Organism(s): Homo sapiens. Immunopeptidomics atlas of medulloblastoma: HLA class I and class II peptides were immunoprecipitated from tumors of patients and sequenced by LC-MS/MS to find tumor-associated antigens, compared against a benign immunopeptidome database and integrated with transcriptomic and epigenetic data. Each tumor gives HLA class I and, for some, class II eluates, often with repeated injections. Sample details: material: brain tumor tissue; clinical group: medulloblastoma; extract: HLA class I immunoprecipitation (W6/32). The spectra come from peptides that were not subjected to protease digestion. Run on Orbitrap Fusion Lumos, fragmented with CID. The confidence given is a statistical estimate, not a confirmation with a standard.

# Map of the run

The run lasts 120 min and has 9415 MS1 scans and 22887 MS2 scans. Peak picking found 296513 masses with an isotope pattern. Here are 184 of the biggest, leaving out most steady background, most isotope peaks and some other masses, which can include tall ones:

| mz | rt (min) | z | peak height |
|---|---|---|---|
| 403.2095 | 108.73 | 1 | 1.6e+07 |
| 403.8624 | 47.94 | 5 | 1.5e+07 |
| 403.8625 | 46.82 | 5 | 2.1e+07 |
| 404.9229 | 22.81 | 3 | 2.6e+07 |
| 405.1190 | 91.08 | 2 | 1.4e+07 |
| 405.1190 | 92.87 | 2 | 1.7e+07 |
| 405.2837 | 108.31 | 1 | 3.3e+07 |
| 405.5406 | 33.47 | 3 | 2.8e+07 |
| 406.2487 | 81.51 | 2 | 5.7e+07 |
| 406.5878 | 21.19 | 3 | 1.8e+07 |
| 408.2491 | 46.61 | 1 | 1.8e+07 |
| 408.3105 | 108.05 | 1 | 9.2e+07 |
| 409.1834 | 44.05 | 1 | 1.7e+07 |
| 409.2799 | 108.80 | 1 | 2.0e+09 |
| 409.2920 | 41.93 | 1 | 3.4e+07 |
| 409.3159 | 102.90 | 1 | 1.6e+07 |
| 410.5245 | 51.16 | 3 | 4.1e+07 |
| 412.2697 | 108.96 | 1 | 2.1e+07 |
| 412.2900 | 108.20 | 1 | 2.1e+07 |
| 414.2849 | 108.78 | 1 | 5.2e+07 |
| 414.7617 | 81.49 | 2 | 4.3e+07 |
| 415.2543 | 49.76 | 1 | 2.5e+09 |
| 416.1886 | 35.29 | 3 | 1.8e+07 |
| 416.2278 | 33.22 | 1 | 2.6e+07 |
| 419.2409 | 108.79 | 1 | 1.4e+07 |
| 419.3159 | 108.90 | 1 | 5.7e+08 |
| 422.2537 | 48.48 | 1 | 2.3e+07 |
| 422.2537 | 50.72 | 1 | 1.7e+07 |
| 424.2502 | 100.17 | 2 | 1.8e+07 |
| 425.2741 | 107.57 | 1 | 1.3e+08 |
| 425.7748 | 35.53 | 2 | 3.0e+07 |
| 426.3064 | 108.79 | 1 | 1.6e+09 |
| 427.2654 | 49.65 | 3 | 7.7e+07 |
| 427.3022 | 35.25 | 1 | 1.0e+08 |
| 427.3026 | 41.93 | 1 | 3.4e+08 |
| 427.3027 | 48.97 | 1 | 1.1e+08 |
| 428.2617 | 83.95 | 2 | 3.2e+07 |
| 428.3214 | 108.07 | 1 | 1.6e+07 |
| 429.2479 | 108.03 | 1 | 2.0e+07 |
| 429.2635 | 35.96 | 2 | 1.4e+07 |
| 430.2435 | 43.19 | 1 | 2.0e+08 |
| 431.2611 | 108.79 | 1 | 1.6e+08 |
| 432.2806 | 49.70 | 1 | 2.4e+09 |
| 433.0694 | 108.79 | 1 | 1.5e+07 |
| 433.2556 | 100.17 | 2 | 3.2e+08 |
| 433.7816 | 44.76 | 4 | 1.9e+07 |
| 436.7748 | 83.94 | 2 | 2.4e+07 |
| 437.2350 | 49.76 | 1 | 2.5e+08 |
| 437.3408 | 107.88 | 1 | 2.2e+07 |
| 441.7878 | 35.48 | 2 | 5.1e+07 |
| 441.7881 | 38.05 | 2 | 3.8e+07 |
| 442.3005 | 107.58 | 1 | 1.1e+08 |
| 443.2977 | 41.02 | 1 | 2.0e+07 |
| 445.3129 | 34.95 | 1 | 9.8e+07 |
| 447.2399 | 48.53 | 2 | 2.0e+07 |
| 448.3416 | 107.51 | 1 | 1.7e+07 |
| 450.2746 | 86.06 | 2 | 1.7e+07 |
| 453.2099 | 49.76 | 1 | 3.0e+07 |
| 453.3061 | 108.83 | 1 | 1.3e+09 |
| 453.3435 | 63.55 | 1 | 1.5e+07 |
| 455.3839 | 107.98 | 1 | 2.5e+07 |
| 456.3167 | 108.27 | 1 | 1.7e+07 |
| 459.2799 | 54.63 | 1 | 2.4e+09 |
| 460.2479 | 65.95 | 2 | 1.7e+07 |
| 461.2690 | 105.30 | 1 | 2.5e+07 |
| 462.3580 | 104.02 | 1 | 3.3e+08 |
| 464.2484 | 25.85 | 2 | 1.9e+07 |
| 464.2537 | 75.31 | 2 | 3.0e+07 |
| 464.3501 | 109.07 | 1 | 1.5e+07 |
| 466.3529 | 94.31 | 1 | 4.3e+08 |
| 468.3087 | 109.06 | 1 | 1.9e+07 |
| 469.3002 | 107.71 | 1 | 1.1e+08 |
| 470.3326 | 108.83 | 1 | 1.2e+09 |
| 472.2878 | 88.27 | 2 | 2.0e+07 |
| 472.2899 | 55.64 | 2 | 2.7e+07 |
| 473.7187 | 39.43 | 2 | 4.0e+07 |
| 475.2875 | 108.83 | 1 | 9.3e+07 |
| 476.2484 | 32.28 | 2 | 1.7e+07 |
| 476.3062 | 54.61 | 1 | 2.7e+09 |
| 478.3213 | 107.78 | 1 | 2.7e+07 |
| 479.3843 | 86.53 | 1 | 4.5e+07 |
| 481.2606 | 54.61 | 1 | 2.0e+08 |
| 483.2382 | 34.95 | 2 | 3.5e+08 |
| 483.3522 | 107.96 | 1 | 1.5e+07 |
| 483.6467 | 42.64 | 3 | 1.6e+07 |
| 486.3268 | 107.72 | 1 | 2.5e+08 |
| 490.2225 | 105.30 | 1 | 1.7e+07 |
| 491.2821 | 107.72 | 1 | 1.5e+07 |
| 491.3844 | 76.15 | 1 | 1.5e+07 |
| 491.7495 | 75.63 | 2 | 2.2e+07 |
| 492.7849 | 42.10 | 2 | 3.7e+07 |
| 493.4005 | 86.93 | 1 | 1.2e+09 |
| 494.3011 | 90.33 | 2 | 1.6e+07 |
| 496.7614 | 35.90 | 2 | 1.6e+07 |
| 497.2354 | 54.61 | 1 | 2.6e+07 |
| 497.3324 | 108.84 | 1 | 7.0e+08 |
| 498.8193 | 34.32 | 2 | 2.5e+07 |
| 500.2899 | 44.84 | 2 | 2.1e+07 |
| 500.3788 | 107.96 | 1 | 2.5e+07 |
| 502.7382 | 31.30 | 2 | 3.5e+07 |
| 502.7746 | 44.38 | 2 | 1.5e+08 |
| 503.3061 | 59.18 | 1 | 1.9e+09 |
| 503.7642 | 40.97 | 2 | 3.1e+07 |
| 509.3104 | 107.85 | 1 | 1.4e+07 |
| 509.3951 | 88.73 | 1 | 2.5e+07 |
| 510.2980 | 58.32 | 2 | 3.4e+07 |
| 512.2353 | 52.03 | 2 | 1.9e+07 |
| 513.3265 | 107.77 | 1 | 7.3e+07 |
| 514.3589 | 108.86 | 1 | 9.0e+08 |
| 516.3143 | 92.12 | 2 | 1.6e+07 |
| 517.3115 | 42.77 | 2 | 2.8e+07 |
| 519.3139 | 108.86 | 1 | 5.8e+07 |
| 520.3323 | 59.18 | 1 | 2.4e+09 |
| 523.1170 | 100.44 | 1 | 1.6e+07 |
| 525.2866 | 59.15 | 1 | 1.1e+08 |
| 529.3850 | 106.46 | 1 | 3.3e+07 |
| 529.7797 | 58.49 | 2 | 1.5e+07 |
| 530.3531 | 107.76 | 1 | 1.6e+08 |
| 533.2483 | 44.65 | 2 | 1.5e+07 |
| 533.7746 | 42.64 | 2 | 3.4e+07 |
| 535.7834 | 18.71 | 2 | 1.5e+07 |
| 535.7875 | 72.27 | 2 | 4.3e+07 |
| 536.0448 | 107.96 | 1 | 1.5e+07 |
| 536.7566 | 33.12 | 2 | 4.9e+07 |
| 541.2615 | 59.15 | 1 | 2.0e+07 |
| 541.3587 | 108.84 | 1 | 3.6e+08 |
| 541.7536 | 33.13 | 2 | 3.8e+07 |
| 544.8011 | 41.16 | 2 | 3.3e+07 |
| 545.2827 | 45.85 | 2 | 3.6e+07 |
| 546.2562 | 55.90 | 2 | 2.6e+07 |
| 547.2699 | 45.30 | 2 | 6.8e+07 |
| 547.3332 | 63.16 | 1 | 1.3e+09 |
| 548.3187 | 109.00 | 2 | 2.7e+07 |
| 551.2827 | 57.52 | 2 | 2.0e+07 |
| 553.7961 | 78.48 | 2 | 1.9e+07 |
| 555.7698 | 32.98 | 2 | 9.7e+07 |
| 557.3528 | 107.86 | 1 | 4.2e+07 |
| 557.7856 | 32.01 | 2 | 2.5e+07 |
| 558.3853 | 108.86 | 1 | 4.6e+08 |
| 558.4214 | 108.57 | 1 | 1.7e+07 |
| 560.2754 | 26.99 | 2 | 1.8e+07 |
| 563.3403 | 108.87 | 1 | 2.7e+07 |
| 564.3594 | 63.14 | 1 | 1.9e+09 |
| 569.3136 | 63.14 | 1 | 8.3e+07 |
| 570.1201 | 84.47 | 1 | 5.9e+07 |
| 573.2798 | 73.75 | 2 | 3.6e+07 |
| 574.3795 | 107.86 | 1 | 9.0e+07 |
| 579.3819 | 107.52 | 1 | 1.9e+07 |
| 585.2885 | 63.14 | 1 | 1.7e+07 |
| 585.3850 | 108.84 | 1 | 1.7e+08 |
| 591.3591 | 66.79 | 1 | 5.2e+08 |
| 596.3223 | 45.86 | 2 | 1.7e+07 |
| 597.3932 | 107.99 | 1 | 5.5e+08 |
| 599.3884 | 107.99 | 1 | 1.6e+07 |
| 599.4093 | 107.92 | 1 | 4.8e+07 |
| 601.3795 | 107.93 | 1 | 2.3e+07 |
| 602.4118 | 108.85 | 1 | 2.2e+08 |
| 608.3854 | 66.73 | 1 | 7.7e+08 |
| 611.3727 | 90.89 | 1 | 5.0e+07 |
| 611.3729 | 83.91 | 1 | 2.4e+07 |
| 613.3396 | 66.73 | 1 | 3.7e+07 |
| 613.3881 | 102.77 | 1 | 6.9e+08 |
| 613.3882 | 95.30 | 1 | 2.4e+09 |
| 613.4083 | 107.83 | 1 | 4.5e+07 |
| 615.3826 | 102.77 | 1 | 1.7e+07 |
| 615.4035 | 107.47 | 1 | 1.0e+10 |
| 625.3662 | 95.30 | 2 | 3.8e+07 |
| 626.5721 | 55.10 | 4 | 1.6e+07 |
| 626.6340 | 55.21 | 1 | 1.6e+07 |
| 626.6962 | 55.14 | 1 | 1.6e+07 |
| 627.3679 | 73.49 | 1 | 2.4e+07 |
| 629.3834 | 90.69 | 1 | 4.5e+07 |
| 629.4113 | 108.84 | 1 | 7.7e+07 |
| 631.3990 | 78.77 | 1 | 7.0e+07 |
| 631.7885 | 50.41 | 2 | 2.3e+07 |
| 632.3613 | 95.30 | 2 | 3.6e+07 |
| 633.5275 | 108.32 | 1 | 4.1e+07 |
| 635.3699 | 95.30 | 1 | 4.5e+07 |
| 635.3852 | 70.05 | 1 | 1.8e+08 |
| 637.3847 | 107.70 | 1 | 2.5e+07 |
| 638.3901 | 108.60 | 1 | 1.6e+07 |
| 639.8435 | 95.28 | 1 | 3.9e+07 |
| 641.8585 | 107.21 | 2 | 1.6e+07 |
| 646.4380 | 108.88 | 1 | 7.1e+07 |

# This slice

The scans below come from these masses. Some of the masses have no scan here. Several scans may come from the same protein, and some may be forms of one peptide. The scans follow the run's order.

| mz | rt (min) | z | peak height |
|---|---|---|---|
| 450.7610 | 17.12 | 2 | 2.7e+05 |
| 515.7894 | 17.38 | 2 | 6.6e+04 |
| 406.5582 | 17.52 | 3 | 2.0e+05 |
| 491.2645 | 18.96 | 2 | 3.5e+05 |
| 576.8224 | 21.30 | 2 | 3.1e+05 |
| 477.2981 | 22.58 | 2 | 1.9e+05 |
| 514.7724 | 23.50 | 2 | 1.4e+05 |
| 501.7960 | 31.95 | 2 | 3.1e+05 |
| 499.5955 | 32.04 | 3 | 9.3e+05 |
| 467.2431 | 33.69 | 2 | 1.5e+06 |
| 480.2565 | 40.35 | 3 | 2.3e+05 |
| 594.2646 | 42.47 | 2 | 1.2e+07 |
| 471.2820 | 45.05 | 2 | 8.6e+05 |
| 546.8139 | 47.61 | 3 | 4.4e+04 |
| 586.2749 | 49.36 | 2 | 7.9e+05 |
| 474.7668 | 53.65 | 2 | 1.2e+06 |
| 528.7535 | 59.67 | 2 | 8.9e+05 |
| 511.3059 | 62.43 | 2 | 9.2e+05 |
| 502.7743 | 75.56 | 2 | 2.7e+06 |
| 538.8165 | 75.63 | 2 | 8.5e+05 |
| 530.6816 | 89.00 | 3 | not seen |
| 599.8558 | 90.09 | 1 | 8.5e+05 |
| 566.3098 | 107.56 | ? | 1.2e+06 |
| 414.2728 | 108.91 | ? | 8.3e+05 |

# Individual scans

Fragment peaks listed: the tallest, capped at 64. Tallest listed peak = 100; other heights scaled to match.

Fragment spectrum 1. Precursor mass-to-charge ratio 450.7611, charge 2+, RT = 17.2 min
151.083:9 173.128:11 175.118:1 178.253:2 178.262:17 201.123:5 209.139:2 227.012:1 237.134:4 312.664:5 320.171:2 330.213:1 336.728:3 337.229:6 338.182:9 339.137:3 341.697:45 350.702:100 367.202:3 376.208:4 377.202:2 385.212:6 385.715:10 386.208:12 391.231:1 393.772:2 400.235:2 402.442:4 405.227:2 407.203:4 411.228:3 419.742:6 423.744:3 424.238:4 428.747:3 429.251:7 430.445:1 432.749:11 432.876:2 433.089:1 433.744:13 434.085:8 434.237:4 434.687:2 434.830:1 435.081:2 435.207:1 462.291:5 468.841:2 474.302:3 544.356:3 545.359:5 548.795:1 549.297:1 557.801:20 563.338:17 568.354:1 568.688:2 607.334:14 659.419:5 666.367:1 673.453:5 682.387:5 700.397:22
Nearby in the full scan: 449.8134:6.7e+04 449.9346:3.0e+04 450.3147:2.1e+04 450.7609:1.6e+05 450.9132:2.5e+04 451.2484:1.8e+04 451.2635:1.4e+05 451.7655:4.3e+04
Best hit: TVHTKTTL
Chance of being right: 99%
Source protein: Sorting nexin-5 (SNX5, Q9Y5X3)
Peak labels: [(350.702, "y6²⁺"), (341.697, "y6-H2O²⁺"), (700.397, "y6"), (563.338, "y5"), (173.128, "a2"), (338.182, "b3"), (385.212, "b7²⁺"), (682.387, "y6-H2O"), (201.123, "b2"), (462.291, "y4"), (376.208, "b7-H2O²⁺"), (237.134, "VH internal"), (320.171, "b3-H2O"), (400.235, "y7²⁺"), (209.139, "VH-CO internal"), (391.231, "y7-H2O²⁺")]

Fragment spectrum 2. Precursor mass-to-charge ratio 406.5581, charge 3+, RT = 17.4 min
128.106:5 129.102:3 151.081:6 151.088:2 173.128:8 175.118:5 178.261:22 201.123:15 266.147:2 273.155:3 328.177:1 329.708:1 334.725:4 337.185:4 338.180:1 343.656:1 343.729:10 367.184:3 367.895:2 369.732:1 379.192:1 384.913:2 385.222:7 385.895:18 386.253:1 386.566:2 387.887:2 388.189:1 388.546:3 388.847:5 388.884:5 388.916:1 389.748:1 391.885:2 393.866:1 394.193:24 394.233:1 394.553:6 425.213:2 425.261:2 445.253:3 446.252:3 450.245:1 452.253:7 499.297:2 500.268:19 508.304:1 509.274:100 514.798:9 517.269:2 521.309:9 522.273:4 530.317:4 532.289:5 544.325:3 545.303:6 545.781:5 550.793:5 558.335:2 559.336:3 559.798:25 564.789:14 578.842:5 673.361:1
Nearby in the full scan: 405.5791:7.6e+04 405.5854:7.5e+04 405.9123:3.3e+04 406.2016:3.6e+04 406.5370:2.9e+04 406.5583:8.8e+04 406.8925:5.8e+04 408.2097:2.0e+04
Best hit: VTNTRTPSSVR
Chance of being right: 99%
Source protein: Ankyrin repeat and KH domain-containing protein 1 (ANKHD1, Q8IWZ3)
Peak labels: [(509.274, "y9²⁺"), (559.798, "y10²⁺"), (500.268, "y9-H2O²⁺"), (201.123, "b2"), (173.128, "a2"), (452.253, "y8²⁺"), (545.303, "y5"), (550.793, "y10-H2O²⁺"), (175.118, "y1"), (337.185, "b6²⁺"), (522.273, "b10²⁺"), (273.155, "y5²⁺"), (673.361, "b6"), (328.177, "b6-H2O²⁺")]

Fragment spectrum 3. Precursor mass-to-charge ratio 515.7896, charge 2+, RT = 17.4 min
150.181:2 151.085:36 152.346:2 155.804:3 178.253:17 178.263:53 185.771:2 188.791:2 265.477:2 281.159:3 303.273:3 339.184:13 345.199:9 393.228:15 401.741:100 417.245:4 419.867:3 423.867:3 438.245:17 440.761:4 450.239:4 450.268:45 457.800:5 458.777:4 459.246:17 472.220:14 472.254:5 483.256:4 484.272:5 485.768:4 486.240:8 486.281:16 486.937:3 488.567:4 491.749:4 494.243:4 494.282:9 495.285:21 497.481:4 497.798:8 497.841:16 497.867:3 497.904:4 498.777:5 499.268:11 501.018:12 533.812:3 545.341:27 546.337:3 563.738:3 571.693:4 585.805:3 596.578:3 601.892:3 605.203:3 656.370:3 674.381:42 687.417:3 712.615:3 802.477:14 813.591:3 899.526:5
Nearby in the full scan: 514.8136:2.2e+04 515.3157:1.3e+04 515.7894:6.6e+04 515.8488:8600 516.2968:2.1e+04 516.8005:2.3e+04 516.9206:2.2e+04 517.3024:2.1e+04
Best hit: MPKEKREL
Chance of being right: 99%
Source protein: Solute carrier organic anion transporter family member 2B1 (SLCO2B1, O94956)
Peak labels: [(401.741, "y6²⁺"), (450.268, "y7²⁺"), (674.381, "y5"), (545.341, "y4"), (393.228, "y6-NH3²⁺"), (802.477, "y6"), (339.184, "b3-H2O"), (486.240, "b4"), (899.526, "y7"), (417.245, "y3"), (450.239, "b7²⁺"), (656.370, "y5-H2O")]

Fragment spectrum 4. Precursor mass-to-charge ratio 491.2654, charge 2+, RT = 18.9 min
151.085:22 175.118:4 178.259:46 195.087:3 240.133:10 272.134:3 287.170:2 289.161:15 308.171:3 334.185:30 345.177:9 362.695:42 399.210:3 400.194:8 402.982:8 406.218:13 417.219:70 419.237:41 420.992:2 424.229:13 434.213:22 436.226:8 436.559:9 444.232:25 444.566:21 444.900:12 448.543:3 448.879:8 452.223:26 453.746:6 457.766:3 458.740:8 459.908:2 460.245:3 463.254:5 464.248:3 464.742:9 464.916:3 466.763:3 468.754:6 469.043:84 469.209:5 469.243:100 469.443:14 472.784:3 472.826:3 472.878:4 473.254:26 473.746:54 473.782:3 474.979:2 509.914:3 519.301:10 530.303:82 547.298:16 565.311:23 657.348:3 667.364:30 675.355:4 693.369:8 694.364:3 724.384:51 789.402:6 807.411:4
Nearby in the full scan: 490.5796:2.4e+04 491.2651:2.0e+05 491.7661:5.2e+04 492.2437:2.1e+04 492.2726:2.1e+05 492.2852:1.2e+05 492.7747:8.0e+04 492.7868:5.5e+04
Best hit: GSLGHLQNR
Chance of being right: 99%
Source protein: Dual specificity protein kinase TTK (TTK, P33981)
Peak labels: [(530.303, "y4"), (417.219, "y3"), (724.384, "y6"), (362.695, "y6²⁺"), (419.237, "y7²⁺"), (334.185, "y5²⁺"), (667.364, "y5"), (452.223, "b5"), (565.311, "b6"), (434.213, "b5-H2O"), (547.298, "b6-H2O"), (289.161, "y2"), (424.229, "a5"), (240.133, "b3-H2O"), (400.194, "y3-NH3"), (693.369, "b7"), (436.226, "GHLQ internal"), (789.402, "b8-H2O"), (453.746, "y8-H2O²⁺"), (807.411, "b8"), (675.355, "b7-H2O"), (175.118, "y1"), (399.210, "y3-H2O"), (195.087, "GH internal"), (308.171, "LGH internal"), (272.134, "y2-NH3")]

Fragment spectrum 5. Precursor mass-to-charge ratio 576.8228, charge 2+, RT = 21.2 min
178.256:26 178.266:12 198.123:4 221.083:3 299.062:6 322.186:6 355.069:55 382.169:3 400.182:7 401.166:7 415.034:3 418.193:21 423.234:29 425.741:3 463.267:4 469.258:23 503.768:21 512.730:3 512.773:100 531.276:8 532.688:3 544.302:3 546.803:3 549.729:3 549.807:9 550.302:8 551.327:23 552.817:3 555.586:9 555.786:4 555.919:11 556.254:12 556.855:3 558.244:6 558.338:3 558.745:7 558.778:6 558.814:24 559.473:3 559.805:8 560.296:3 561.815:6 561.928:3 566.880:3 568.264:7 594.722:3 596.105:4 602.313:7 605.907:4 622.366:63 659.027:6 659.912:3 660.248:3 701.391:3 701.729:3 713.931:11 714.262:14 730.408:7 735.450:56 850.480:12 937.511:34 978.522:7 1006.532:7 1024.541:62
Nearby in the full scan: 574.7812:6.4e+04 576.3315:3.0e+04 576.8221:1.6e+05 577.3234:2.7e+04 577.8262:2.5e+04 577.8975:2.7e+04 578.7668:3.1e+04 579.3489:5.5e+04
Best hit: KSSDIAKTFR
Chance of being right: 99%
Source protein: Plastin-3 (PLS3, P13797)
Peak labels: [(512.773, "y9²⁺"), (622.366, "y5"), (1024.541, "y9"), (735.450, "y6"), (937.511, "y8"), (423.234, "y3"), (551.327, "y4"), (469.258, "y8²⁺"), (503.768, "y9-H2O²⁺"), (418.193, "b4"), (850.480, "y7"), (531.276, "b5"), (401.166, "b4-NH3"), (1006.532, "y9-H2O"), (602.313, "b6"), (978.522, "b9"), (730.408, "b7"), (400.182, "b4-H2O"), (322.186, "y2"), (198.123, "b2-H2O"), (425.741, "y7²⁺")]

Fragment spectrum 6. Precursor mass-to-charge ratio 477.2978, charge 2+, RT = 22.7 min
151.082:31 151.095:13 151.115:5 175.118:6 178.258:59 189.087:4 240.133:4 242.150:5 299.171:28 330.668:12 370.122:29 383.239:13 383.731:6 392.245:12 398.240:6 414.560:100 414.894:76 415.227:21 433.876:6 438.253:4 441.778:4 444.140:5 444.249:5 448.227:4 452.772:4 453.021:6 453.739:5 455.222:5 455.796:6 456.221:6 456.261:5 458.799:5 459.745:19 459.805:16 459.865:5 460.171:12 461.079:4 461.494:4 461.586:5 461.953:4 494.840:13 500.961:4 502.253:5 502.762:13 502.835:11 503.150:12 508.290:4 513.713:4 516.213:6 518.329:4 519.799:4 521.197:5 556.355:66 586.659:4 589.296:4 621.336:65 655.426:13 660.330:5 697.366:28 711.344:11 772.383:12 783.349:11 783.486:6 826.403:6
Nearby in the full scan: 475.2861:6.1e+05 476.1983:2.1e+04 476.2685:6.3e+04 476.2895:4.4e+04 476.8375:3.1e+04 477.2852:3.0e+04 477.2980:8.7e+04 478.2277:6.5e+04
Best hit: AVQVPVKGR
Chance of being right: 99%
Source protein: Protein PRRC2B (PRRC2B, Q5JSZ5)
Peak labels: [(556.355, "y5"), (299.171, "b3"), (655.426, "y6"), (392.245, "y7²⁺"), (383.731, "y7-NH3²⁺"), (175.118, "y1"), (783.486, "y7"), (398.240, "b4"), (441.778, "y8²⁺")]

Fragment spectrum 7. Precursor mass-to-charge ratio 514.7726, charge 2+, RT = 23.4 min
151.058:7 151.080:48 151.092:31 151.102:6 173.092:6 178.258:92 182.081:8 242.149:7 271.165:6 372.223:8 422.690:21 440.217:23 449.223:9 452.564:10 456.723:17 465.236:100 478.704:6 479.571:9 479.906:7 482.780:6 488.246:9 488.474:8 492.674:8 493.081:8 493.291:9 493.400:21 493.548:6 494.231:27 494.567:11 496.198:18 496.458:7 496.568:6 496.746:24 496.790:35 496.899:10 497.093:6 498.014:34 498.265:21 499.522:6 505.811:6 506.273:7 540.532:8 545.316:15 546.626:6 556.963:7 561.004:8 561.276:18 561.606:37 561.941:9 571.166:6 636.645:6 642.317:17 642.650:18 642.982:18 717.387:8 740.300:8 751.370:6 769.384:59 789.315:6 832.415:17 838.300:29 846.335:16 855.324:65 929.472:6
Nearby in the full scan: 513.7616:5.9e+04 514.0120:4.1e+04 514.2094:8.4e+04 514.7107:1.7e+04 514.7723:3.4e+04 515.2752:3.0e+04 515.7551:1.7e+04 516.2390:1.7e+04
Best hit: VPDQNSKQL
Chance of being right: 99%
Source protein: PHD finger protein 3 (PHF3, Q92576)
Peak labels: [(465.236, "y8²⁺"), (769.384, "b7"), (440.217, "b4"), (456.723, "y8-NH3²⁺"), (832.415, "y7"), (449.223, "b8²⁺"), (717.387, "y6"), (242.149, "y2-H2O"), (929.472, "y8"), (751.370, "b7-H2O")]
Probable co-eluting peptide: TADYHSNGY (2+), giving b2 173.092, y1 182.081, y6 740.300, b7 789.315, b8 846.335, y7 855.324

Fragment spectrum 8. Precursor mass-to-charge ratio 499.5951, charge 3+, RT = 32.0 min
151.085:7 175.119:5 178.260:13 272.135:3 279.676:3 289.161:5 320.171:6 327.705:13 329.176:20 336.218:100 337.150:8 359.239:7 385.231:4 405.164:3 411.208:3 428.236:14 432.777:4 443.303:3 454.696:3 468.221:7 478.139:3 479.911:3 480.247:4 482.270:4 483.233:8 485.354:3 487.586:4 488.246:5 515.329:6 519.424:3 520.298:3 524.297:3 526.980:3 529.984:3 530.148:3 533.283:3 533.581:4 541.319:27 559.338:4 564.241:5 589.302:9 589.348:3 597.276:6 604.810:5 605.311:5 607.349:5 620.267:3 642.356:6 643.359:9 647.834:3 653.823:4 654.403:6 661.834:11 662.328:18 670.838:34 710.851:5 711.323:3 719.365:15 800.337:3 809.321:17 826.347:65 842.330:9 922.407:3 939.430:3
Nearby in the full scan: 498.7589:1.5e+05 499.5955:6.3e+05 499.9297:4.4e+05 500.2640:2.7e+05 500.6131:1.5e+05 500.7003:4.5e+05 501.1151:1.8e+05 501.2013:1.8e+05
Best hit: RYYNNDLLRNR
Chance of being right: 99%
Source protein: Solute carrier organic anion transporter family member 2B1 (SLCO2B1, O94956)
Peak labels: [(336.218, "y5²⁺"), (826.347, "b6"), (670.838, "y10²⁺"), (541.319, "y4-NH3"), (662.328, "y10-NH3²⁺"), (809.321, "b6-NH3"), (428.236, "y3-NH3"), (327.705, "y5-NH3²⁺"), (661.834, "b10²⁺"), (589.302, "y9²⁺"), (483.233, "b3"), (597.276, "b4"), (320.171, "b2"), (654.403, "y5-NH3"), (605.311, "b9²⁺ M+1"), (604.810, "b9²⁺"), (289.161, "y2"), (175.119, "y1"), (405.164, "b6-NH3²⁺"), (711.323, "b5"), (279.676, "y4²⁺"), (939.430, "b7"), (922.407, "b7-NH3"), (272.135, "y2-NH3")]

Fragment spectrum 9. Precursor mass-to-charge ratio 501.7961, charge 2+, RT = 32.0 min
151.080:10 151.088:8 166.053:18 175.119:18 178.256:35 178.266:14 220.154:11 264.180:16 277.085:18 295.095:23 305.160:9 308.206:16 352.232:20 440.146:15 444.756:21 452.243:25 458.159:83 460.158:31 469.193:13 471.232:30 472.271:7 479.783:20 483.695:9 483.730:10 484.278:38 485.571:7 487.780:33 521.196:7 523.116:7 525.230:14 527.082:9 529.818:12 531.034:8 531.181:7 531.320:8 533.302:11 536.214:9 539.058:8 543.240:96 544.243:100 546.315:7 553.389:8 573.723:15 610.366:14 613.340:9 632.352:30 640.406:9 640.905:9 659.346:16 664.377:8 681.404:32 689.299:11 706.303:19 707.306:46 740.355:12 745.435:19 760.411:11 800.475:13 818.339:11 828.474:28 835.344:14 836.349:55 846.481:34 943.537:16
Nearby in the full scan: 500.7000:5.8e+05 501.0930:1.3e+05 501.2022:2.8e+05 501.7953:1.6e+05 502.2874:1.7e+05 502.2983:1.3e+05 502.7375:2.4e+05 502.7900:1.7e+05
Best hit: RTLPAAAFR
Chance of being right: 90%
Source protein: Platelet glycoprotein V (GP5, P40197)
Peak labels: [(846.481, "y8"), (681.404, "b7"), (632.352, "y6"), (828.474, "b8"), (745.435, "y7"), (175.119, "y1"), (610.366, "b6"), (800.475, "a8"), (305.160, "y2-NH3"), (664.377, "b7-NH3")]
Probable co-eluting peptide: SPDSGVYEM[Oxidation] (2+), giving y1 166.053, y2 295.095, y3 458.159, b6 543.240, b7 706.303, b8 835.344

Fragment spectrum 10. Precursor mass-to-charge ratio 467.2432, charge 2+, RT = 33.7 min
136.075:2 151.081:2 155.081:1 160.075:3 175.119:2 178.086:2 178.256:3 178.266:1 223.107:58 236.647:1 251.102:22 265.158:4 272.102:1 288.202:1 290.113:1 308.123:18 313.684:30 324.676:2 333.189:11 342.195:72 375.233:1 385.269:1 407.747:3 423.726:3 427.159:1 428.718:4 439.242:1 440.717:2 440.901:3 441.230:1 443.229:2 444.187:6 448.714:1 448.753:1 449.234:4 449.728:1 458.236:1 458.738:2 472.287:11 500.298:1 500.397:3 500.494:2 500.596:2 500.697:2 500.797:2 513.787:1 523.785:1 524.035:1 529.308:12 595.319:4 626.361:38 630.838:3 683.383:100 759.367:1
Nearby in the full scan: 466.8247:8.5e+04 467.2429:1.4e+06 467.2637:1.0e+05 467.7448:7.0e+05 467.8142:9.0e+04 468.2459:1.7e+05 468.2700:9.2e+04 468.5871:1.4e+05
Best hit: SYGPGPSLR
Chance of being right: 99%
Source protein: Protein PRRC2B (PRRC2B, Q5JSZ5)
Peak labels: [(683.383, "y7"), (342.195, "y7²⁺"), (223.107, "a2"), (626.361, "y6"), (313.684, "y6²⁺"), (251.102, "b2"), (308.123, "b3"), (529.308, "y5"), (472.287, "y4"), (333.189, "y7-H2O²⁺"), (444.187, "b5-H2O"), (265.158, "y5²⁺"), (423.726, "y8²⁺"), (136.075, "imm. Y"), (175.119, "y1"), (288.202, "y2"), (155.081, "GP internal"), (375.233, "y3"), (458.236, "p-H2O²⁺"), (236.647, "y4²⁺"), (759.367, "b8"), (290.113, "b3-H2O")]

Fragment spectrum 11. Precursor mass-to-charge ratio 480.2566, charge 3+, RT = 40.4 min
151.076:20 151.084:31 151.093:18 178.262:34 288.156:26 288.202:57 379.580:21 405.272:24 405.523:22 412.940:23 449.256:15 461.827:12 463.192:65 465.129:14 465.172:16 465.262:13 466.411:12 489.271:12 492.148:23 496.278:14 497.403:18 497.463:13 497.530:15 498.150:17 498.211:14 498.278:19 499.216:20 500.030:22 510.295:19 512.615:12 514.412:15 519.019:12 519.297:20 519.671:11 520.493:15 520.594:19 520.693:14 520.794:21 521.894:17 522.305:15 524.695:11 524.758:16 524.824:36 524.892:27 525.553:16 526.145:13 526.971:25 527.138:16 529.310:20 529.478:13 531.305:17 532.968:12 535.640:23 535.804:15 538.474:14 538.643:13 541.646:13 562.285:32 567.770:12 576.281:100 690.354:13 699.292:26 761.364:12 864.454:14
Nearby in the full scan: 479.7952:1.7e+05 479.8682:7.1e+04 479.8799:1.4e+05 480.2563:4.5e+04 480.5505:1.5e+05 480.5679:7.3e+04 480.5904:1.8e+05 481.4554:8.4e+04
Best hit: RFRDAFTQELR
Chance of being right: 60%
Source protein: Protein NCBP2AS2 (NCBP2AS2, Q69YL0), if the peptide is right
Peak labels: [(576.281, "b9²⁺"), (288.202, "y2"), (288.156, "b4²⁺"), (864.454, "y7"), (567.770, "b9-NH3²⁺")]

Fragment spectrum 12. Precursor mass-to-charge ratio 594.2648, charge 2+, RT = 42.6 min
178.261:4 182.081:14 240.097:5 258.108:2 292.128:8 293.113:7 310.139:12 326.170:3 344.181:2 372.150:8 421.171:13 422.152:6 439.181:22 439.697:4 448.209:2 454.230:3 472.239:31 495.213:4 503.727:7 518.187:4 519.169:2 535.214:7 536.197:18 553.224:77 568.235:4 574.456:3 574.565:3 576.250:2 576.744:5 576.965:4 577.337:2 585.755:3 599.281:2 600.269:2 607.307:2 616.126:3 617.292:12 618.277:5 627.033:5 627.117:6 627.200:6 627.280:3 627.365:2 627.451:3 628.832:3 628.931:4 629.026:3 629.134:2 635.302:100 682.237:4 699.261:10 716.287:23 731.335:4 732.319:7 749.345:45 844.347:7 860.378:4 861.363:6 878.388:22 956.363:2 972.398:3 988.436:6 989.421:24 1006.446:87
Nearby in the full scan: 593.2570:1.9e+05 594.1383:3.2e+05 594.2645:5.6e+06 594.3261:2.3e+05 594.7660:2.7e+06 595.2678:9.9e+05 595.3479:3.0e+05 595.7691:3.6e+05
Best hit: LTEQYNEQY
Chance of being right: 99%
Source protein: RNA-binding protein 4 (RBM4, Q9BWF3)
Peak labels: [(635.302, "b5"), (1006.446, "b8"), (553.224, "y4"), (749.345, "b6"), (472.239, "b4"), (989.421, "b8-NH3"), (716.287, "y5"), (878.388, "b7"), (439.181, "y3"), (536.197, "y4-NH3"), (182.081, "y1"), (421.171, "y3-H2O"), (310.139, "y2"), (617.292, "b5-H2O"), (699.261, "y5-NH3"), (292.128, "y2-H2O"), (372.150, "NEQ internal"), (732.319, "b6-NH3"), (535.214, "y4-H2O"), (844.347, "y6"), (293.113, "y2-NH3"), (988.436, "b8-H2O"), (861.363, "b7-NH3"), (422.152, "y3-NH3"), (618.277, "b5-NH3"), (240.097, "EQ-H2O internal"), (860.378, "b7-H2O"), (731.335, "b6-H2O"), (326.170, "b3-H2O"), (585.755, "p-NH3²⁺"), (454.230, "b4-H2O"), (344.181, "b3"), (956.363, "y7-NH3"), (607.307, "a5"), (258.108, "EQ internal")]

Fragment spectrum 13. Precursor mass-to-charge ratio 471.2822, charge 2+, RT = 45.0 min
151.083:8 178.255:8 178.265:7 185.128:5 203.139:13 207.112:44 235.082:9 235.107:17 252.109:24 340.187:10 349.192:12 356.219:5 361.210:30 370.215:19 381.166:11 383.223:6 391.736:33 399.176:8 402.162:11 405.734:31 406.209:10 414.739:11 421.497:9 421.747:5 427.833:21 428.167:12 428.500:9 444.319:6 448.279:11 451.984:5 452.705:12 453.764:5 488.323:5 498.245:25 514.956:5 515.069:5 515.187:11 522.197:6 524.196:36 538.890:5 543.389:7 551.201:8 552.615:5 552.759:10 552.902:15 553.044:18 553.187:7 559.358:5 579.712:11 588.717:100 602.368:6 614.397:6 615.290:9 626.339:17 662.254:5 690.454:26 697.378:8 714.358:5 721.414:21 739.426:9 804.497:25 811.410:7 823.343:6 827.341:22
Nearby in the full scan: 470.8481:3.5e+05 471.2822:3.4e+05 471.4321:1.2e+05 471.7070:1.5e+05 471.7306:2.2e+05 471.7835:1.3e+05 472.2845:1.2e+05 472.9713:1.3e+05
Best hit: HNFVKIAL
Chance of being right: 99%
Source protein: Mitogen-activated protein kinase kinase kinase kinase 5 (MAP4K5, Q9Y4K4)
Peak labels: [(405.734, "b7²⁺"), (361.210, "b6-H2O²⁺"), (690.454, "y6"), (804.497, "y7"), (498.245, "b4"), (252.109, "b2"), (721.414, "b6-H2O"), (370.215, "b6²⁺"), (626.339, "b5"), (203.139, "y2"), (381.166, "b3-H2O"), (739.426, "b6"), (235.082, "b2-NH3"), (399.176, "b3"), (543.389, "y5"), (444.319, "y4"), (488.323, "FVKI internal"), (185.128, "y2-H2O")]

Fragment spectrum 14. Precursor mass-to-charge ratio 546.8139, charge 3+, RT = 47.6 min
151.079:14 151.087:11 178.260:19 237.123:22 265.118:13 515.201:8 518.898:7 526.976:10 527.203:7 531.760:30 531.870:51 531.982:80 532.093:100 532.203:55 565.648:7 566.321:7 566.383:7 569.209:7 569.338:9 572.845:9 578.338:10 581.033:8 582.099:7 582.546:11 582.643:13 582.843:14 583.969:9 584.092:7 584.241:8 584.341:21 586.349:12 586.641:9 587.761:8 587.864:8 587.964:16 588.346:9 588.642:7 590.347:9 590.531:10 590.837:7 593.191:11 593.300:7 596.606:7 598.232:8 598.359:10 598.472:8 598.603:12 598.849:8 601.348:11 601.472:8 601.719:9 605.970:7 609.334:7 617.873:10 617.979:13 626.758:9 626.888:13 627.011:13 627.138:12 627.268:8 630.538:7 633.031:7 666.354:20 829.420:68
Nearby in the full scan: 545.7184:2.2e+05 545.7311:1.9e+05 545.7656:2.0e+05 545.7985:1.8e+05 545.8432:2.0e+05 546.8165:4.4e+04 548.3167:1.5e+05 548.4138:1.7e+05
Best hit: no peptide assigned

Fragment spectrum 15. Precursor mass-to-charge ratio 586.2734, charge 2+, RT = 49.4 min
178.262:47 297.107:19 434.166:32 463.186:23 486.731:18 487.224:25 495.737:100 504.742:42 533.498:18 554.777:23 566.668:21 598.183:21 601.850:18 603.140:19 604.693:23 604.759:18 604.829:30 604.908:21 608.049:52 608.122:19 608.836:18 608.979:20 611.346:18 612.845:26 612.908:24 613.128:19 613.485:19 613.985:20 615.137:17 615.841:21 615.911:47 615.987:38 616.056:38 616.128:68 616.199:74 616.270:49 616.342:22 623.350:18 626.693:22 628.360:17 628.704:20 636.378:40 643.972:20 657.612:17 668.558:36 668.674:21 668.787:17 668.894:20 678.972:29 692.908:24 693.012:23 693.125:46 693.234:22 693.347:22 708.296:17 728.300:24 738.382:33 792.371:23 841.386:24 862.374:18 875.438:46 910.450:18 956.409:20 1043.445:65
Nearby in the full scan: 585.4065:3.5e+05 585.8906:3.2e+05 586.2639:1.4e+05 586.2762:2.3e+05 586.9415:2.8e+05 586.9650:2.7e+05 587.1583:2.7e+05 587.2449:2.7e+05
Best hit: KSDLFFHDY
Chance of being right: 99%
Source protein: Replication factor C subunit 1 (RFC1, P35251)
Peak labels: [(495.737, "b8²⁺"), (1043.445, "y8"), (875.438, "b7"), (738.382, "b6"), (434.166, "y3"), (487.224, "b8-NH3²⁺"), (841.386, "y6"), (728.300, "y5"), (956.409, "y7"), (297.107, "y2"), (486.731, "b8-H2O²⁺")]

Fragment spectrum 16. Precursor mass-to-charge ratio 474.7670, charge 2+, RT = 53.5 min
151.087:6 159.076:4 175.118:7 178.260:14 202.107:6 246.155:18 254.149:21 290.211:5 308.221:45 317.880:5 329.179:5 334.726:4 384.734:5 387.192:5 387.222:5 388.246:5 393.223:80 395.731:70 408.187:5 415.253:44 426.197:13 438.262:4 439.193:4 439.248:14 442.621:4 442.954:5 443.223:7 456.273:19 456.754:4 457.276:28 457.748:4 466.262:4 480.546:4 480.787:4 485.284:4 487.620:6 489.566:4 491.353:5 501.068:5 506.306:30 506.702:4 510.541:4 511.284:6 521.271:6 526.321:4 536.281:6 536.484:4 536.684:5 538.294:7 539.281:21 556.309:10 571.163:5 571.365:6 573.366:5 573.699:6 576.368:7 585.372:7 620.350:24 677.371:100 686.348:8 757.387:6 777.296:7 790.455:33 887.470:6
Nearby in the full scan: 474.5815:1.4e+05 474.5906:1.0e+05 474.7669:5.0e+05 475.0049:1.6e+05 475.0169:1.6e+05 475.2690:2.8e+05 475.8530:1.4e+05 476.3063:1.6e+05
Best hit: ASLGNLFAR
Chance of being right: 99%
Source protein: Protein FAM3C (FAM3C, Q92520)
Peak labels: [(677.371, "y6"), (393.223, "y3"), (395.731, "y7²⁺"), (790.455, "y7"), (506.306, "y4"), (620.350, "y5"), (539.281, "b6-NH3"), (254.149, "b3-H2O"), (246.155, "y2"), (439.248, "y8²⁺"), (426.197, "b5-NH3"), (556.309, "b6"), (686.348, "b7-NH3"), (538.294, "b6-H2O"), (175.118, "y1"), (443.223, "b5"), (757.387, "b8-NH3"), (329.179, "b4"), (387.222, "y7-NH3²⁺"), (159.076, "b2")]

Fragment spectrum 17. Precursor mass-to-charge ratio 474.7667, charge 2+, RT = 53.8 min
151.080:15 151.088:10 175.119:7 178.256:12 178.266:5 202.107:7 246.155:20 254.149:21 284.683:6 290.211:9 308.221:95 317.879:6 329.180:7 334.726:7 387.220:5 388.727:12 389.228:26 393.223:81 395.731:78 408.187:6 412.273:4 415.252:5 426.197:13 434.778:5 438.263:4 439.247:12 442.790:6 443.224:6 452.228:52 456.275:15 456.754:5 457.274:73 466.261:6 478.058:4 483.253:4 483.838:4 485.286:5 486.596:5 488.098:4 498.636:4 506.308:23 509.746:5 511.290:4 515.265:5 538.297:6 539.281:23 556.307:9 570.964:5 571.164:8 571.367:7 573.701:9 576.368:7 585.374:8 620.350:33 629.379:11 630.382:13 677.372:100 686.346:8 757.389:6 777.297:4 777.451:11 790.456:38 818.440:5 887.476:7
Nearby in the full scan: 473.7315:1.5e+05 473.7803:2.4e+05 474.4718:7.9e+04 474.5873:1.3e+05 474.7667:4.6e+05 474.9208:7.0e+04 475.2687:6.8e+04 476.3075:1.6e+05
Same precursor as scan 16 and at about the same time. Recurring here: scan 16's y2, y3, y4, y5, y6, y7, y7²⁺ and y8²⁺.
Best hit: ASLGNLFAR
Chance of being right: 99%
Source protein: Protein FAM3C (FAM3C, Q92520)
Peak labels: [(677.372, "y6"), (393.223, "y3"), (395.731, "y7²⁺"), (790.456, "y7"), (620.350, "y5"), (506.308, "y4"), (539.281, "b6-NH3"), (254.149, "b3-H2O"), (246.155, "y2"), (426.197, "b5-NH3"), (439.247, "y8²⁺"), (556.307, "b6"), (686.346, "b7-NH3"), (329.180, "b4"), (175.119, "y1"), (538.297, "b6-H2O"), (443.224, "b5"), (757.389, "b8-NH3"), (387.220, "y7-NH3²⁺")]

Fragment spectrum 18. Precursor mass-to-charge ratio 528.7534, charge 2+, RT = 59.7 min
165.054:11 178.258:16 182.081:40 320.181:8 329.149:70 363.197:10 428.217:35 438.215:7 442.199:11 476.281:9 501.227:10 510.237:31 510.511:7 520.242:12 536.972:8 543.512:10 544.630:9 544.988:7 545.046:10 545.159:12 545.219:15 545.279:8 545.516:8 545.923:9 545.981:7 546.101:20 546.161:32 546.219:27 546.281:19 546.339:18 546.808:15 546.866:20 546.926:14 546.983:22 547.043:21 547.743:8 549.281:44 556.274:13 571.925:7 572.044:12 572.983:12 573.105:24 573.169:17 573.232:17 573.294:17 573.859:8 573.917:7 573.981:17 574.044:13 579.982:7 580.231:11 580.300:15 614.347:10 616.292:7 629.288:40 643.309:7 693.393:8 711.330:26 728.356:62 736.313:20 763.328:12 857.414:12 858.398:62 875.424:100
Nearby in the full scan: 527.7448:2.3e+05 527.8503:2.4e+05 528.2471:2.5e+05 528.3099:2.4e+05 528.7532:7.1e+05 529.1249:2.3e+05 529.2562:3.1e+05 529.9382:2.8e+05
Best hit: ALDNSQVFY
Chance of being right: 99%
Source protein: Solute carrier organic anion transporter family member 2B1 (SLCO2B1, O94956)
Peak labels: [(875.424, "b8"), (329.149, "y2"), (858.398, "b8-NH3"), (728.356, "b7"), (629.288, "b6"), (182.081, "y1"), (428.217, "y3"), (711.330, "b7-NH3"), (556.274, "y4"), (520.242, "p-NH3²⁺"), (857.414, "b8-H2O"), (501.227, "b5"), (643.309, "y5")]

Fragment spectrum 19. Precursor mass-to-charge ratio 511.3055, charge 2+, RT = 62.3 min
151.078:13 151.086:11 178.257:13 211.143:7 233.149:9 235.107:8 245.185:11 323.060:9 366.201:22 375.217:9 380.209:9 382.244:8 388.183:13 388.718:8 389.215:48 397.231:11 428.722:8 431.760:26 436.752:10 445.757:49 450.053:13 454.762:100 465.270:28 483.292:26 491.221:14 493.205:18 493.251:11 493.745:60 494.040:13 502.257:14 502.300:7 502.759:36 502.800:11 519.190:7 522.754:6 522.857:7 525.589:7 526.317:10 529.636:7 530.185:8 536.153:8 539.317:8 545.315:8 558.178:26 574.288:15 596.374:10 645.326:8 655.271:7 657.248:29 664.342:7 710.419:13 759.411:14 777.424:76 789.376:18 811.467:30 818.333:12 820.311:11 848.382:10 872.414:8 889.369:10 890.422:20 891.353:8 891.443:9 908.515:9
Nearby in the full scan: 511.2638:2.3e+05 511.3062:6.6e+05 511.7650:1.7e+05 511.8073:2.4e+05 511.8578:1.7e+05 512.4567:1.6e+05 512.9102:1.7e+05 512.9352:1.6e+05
Best hit: LPTNLTHIL
Chance of being right: 99%
Source protein: Platelet glycoprotein V (GP5, P40197)
Peak labels: [(454.762, "y8²⁺"), (777.424, "b7"), (445.757, "b8²⁺"), (389.215, "b7²⁺"), (811.467, "y7"), (483.292, "y4"), (759.411, "b7-H2O"), (710.419, "y6"), (245.185, "y2"), (397.231, "y7-H2O²⁺"), (596.374, "y5"), (436.752, "b8-H2O²⁺"), (908.515, "y8"), (380.209, "b7-H2O²⁺"), (382.244, "y3"), (539.317, "b5"), (664.342, "PTNLTH internal"), (211.143, "b2"), (502.300, "p-H2O²⁺")]

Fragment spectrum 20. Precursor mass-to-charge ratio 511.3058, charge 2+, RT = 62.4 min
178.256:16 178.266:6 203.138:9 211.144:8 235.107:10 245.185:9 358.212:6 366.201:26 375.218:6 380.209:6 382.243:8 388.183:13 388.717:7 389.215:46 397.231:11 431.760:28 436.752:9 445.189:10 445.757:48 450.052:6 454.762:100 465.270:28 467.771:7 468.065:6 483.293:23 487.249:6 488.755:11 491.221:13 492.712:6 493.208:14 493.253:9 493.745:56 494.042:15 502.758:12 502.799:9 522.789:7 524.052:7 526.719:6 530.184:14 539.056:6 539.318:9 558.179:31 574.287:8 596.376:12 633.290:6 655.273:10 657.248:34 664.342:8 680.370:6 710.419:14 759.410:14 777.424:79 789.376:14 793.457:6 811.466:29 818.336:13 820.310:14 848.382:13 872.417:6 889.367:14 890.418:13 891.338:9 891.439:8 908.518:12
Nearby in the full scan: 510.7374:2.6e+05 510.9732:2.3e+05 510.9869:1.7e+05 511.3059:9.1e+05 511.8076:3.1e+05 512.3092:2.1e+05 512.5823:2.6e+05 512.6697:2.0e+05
Same precursor as scan 19 and at about the same time. The peaks in common include scan 19's y2, y3, y4, y5, y6, y7, y8 and y8²⁺.
Best hit: LPTNLTHIL
Chance of being right: 99%
Source protein: Platelet glycoprotein V (GP5, P40197)
Peak labels: [(454.762, "y8²⁺"), (777.424, "b7"), (445.757, "b8²⁺"), (389.215, "b7²⁺"), (811.466, "y7"), (483.293, "y4"), (710.419, "y6"), (759.410, "b7-H2O"), (596.376, "y5"), (908.518, "y8"), (397.231, "y7-H2O²⁺"), (539.318, "b5"), (436.752, "b8-H2O²⁺"), (245.185, "y2"), (664.342, "PTNLTH internal"), (382.243, "y3"), (211.144, "b2"), (793.457, "y7-H2O"), (380.209, "b7-H2O²⁺")]

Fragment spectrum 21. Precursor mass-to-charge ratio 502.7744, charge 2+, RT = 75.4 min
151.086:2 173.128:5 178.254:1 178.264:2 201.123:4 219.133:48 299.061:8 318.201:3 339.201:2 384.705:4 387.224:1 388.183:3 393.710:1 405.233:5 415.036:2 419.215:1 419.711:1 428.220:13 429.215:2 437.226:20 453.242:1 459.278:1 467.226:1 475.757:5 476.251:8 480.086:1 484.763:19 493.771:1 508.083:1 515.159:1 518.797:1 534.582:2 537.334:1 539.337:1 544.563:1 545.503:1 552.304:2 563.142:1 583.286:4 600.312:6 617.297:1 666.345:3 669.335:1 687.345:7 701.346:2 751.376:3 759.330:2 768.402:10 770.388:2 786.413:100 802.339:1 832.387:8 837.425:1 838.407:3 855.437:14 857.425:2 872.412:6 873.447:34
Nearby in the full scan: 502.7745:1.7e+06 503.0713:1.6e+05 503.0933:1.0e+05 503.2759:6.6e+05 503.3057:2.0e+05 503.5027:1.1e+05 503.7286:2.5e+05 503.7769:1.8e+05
Best hit: QPINFSVSL
Chance of being right: 99%
Source protein: Protein transport protein Sec16A (SEC16A, O15027)
Peak labels: [(786.413, "b7"), (219.133, "y2"), (873.447, "b8"), (855.437, "b8-H2O"), (768.402, "b7-H2O"), (687.345, "b6"), (600.312, "b5"), (405.233, "y4"), (583.286, "b5-NH3"), (201.123, "y2-H2O"), (318.201, "y3"), (666.345, "y6"), (339.201, "b3"), (552.304, "y5"), (387.224, "y4-H2O"), (493.771, "p-H2O²⁺"), (453.242, "b4"), (669.335, "b6-H2O")]

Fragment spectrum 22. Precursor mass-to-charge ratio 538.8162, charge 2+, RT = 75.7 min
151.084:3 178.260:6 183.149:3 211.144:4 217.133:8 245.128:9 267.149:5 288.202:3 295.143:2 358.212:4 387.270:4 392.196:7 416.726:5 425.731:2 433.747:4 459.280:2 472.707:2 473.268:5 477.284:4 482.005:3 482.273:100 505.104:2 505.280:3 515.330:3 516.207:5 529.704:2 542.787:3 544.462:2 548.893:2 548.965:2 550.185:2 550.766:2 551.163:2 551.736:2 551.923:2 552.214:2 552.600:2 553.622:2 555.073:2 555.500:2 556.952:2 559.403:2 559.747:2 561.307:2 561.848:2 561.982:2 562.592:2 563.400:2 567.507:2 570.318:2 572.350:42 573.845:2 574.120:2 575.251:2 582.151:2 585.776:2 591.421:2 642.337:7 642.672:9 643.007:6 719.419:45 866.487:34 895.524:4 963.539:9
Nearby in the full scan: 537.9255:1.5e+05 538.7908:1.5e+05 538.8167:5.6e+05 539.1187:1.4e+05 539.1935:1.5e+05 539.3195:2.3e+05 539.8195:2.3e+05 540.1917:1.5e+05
Best hit: IPFFGQVRL
Chance of being right: 99%
Source protein: Alpha-2-macroglobulin (A2M, P01023)
Peak labels: [(482.273, "y8²⁺"), (719.419, "y6"), (572.350, "y5"), (866.487, "y7"), (245.128, "PF internal"), (963.539, "y8"), (217.133, "PF-CO internal"), (392.196, "PFF internal"), (473.268, "b8²⁺"), (267.149, "FF-CO internal"), (433.747, "y7²⁺"), (477.284, "a4"), (211.144, "b2"), (358.212, "b3"), (387.270, "y3"), (505.280, "b4"), (515.330, "y4"), (288.202, "y2"), (183.149, "a2"), (295.143, "FF internal")]

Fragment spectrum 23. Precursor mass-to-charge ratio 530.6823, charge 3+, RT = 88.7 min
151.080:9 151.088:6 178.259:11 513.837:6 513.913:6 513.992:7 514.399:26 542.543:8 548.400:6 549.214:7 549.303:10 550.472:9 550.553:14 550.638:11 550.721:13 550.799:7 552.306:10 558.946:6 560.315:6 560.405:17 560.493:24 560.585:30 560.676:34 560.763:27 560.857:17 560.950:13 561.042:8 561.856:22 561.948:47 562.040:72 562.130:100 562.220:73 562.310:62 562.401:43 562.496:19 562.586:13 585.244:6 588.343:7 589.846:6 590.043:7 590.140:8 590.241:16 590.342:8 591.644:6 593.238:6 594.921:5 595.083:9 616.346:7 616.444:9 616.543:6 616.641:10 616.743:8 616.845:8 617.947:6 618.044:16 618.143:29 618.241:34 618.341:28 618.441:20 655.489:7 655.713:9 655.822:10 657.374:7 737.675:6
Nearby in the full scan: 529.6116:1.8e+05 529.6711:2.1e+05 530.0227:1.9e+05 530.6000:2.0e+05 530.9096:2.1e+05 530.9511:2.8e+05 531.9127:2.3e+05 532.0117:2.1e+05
Best hit: no confident match

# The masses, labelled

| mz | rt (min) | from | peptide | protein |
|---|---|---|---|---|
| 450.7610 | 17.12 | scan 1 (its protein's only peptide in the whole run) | TVHTKTTL | SNX5 (rests on one peptide) |
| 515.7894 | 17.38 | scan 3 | MPKEKREL | SLCO2B1 |
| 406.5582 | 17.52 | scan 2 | VTNTRTPSSVR | ANKHD1 |
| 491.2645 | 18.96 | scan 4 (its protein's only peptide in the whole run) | GSLGHLQNR | TTK (rests on one peptide) |
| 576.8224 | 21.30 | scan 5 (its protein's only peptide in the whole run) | KSSDIAKTFR | PLS3 (rests on one peptide) |
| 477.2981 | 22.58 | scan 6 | AVQVPVKGR | PRRC2B |
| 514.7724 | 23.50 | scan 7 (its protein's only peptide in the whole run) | VPDQNSKQL | PHF3 (rests on one peptide) |
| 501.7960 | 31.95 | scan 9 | RTLPAAAFR | GP5 |
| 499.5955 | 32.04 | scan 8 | RYYNNDLLRNR | SLCO2B1 |
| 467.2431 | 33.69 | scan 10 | SYGPGPSLR | PRRC2B |
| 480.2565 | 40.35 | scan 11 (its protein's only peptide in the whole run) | RFRDAFTQELR (uncertain) | NCBP2AS2, if the peptide is right (rests on one peptide) |
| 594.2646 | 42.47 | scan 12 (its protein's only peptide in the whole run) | LTEQYNEQY | RBM4 (rests on one peptide) |
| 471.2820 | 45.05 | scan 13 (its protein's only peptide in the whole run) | HNFVKIAL | MAP4K5 (rests on one peptide) |
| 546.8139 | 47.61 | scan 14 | unknown | - |
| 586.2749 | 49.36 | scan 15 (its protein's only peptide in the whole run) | KSDLFFHDY | RFC1 (rests on one peptide) |
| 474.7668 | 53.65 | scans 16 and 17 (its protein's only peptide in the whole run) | ASLGNLFAR | FAM3C (rests on one peptide) |
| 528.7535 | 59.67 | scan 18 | ALDNSQVFY | SLCO2B1 |
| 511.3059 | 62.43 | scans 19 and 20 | LPTNLTHIL | GP5 |
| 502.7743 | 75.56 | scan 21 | QPINFSVSL | SEC16A |
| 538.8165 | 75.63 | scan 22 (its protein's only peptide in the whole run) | IPFFGQVRL | A2M (rests on one peptide) |
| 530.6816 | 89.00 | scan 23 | unknown | - |
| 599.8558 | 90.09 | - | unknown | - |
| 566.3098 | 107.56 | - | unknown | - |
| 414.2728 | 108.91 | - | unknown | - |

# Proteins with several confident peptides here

- Scans 3, 8 and 18: 3 peptides of Solute carrier organic anion transporter family member 2B1 (SLCO2B1, O94956). These scans cover residues 301-308, 528-536 and 640-650 of its 709 residues.
- Scans 6 and 10: 2 peptides of Protein PRRC2B (PRRC2B, Q5JSZ5). These scans cover residues 194-202 and 1584-1592 of its 2229 residues.
- Scans 9, 19 and 20: 2 peptides of Platelet glycoprotein V (GP5, P40197). These scans cover residues 48-56 and 303-311 of its 560 residues.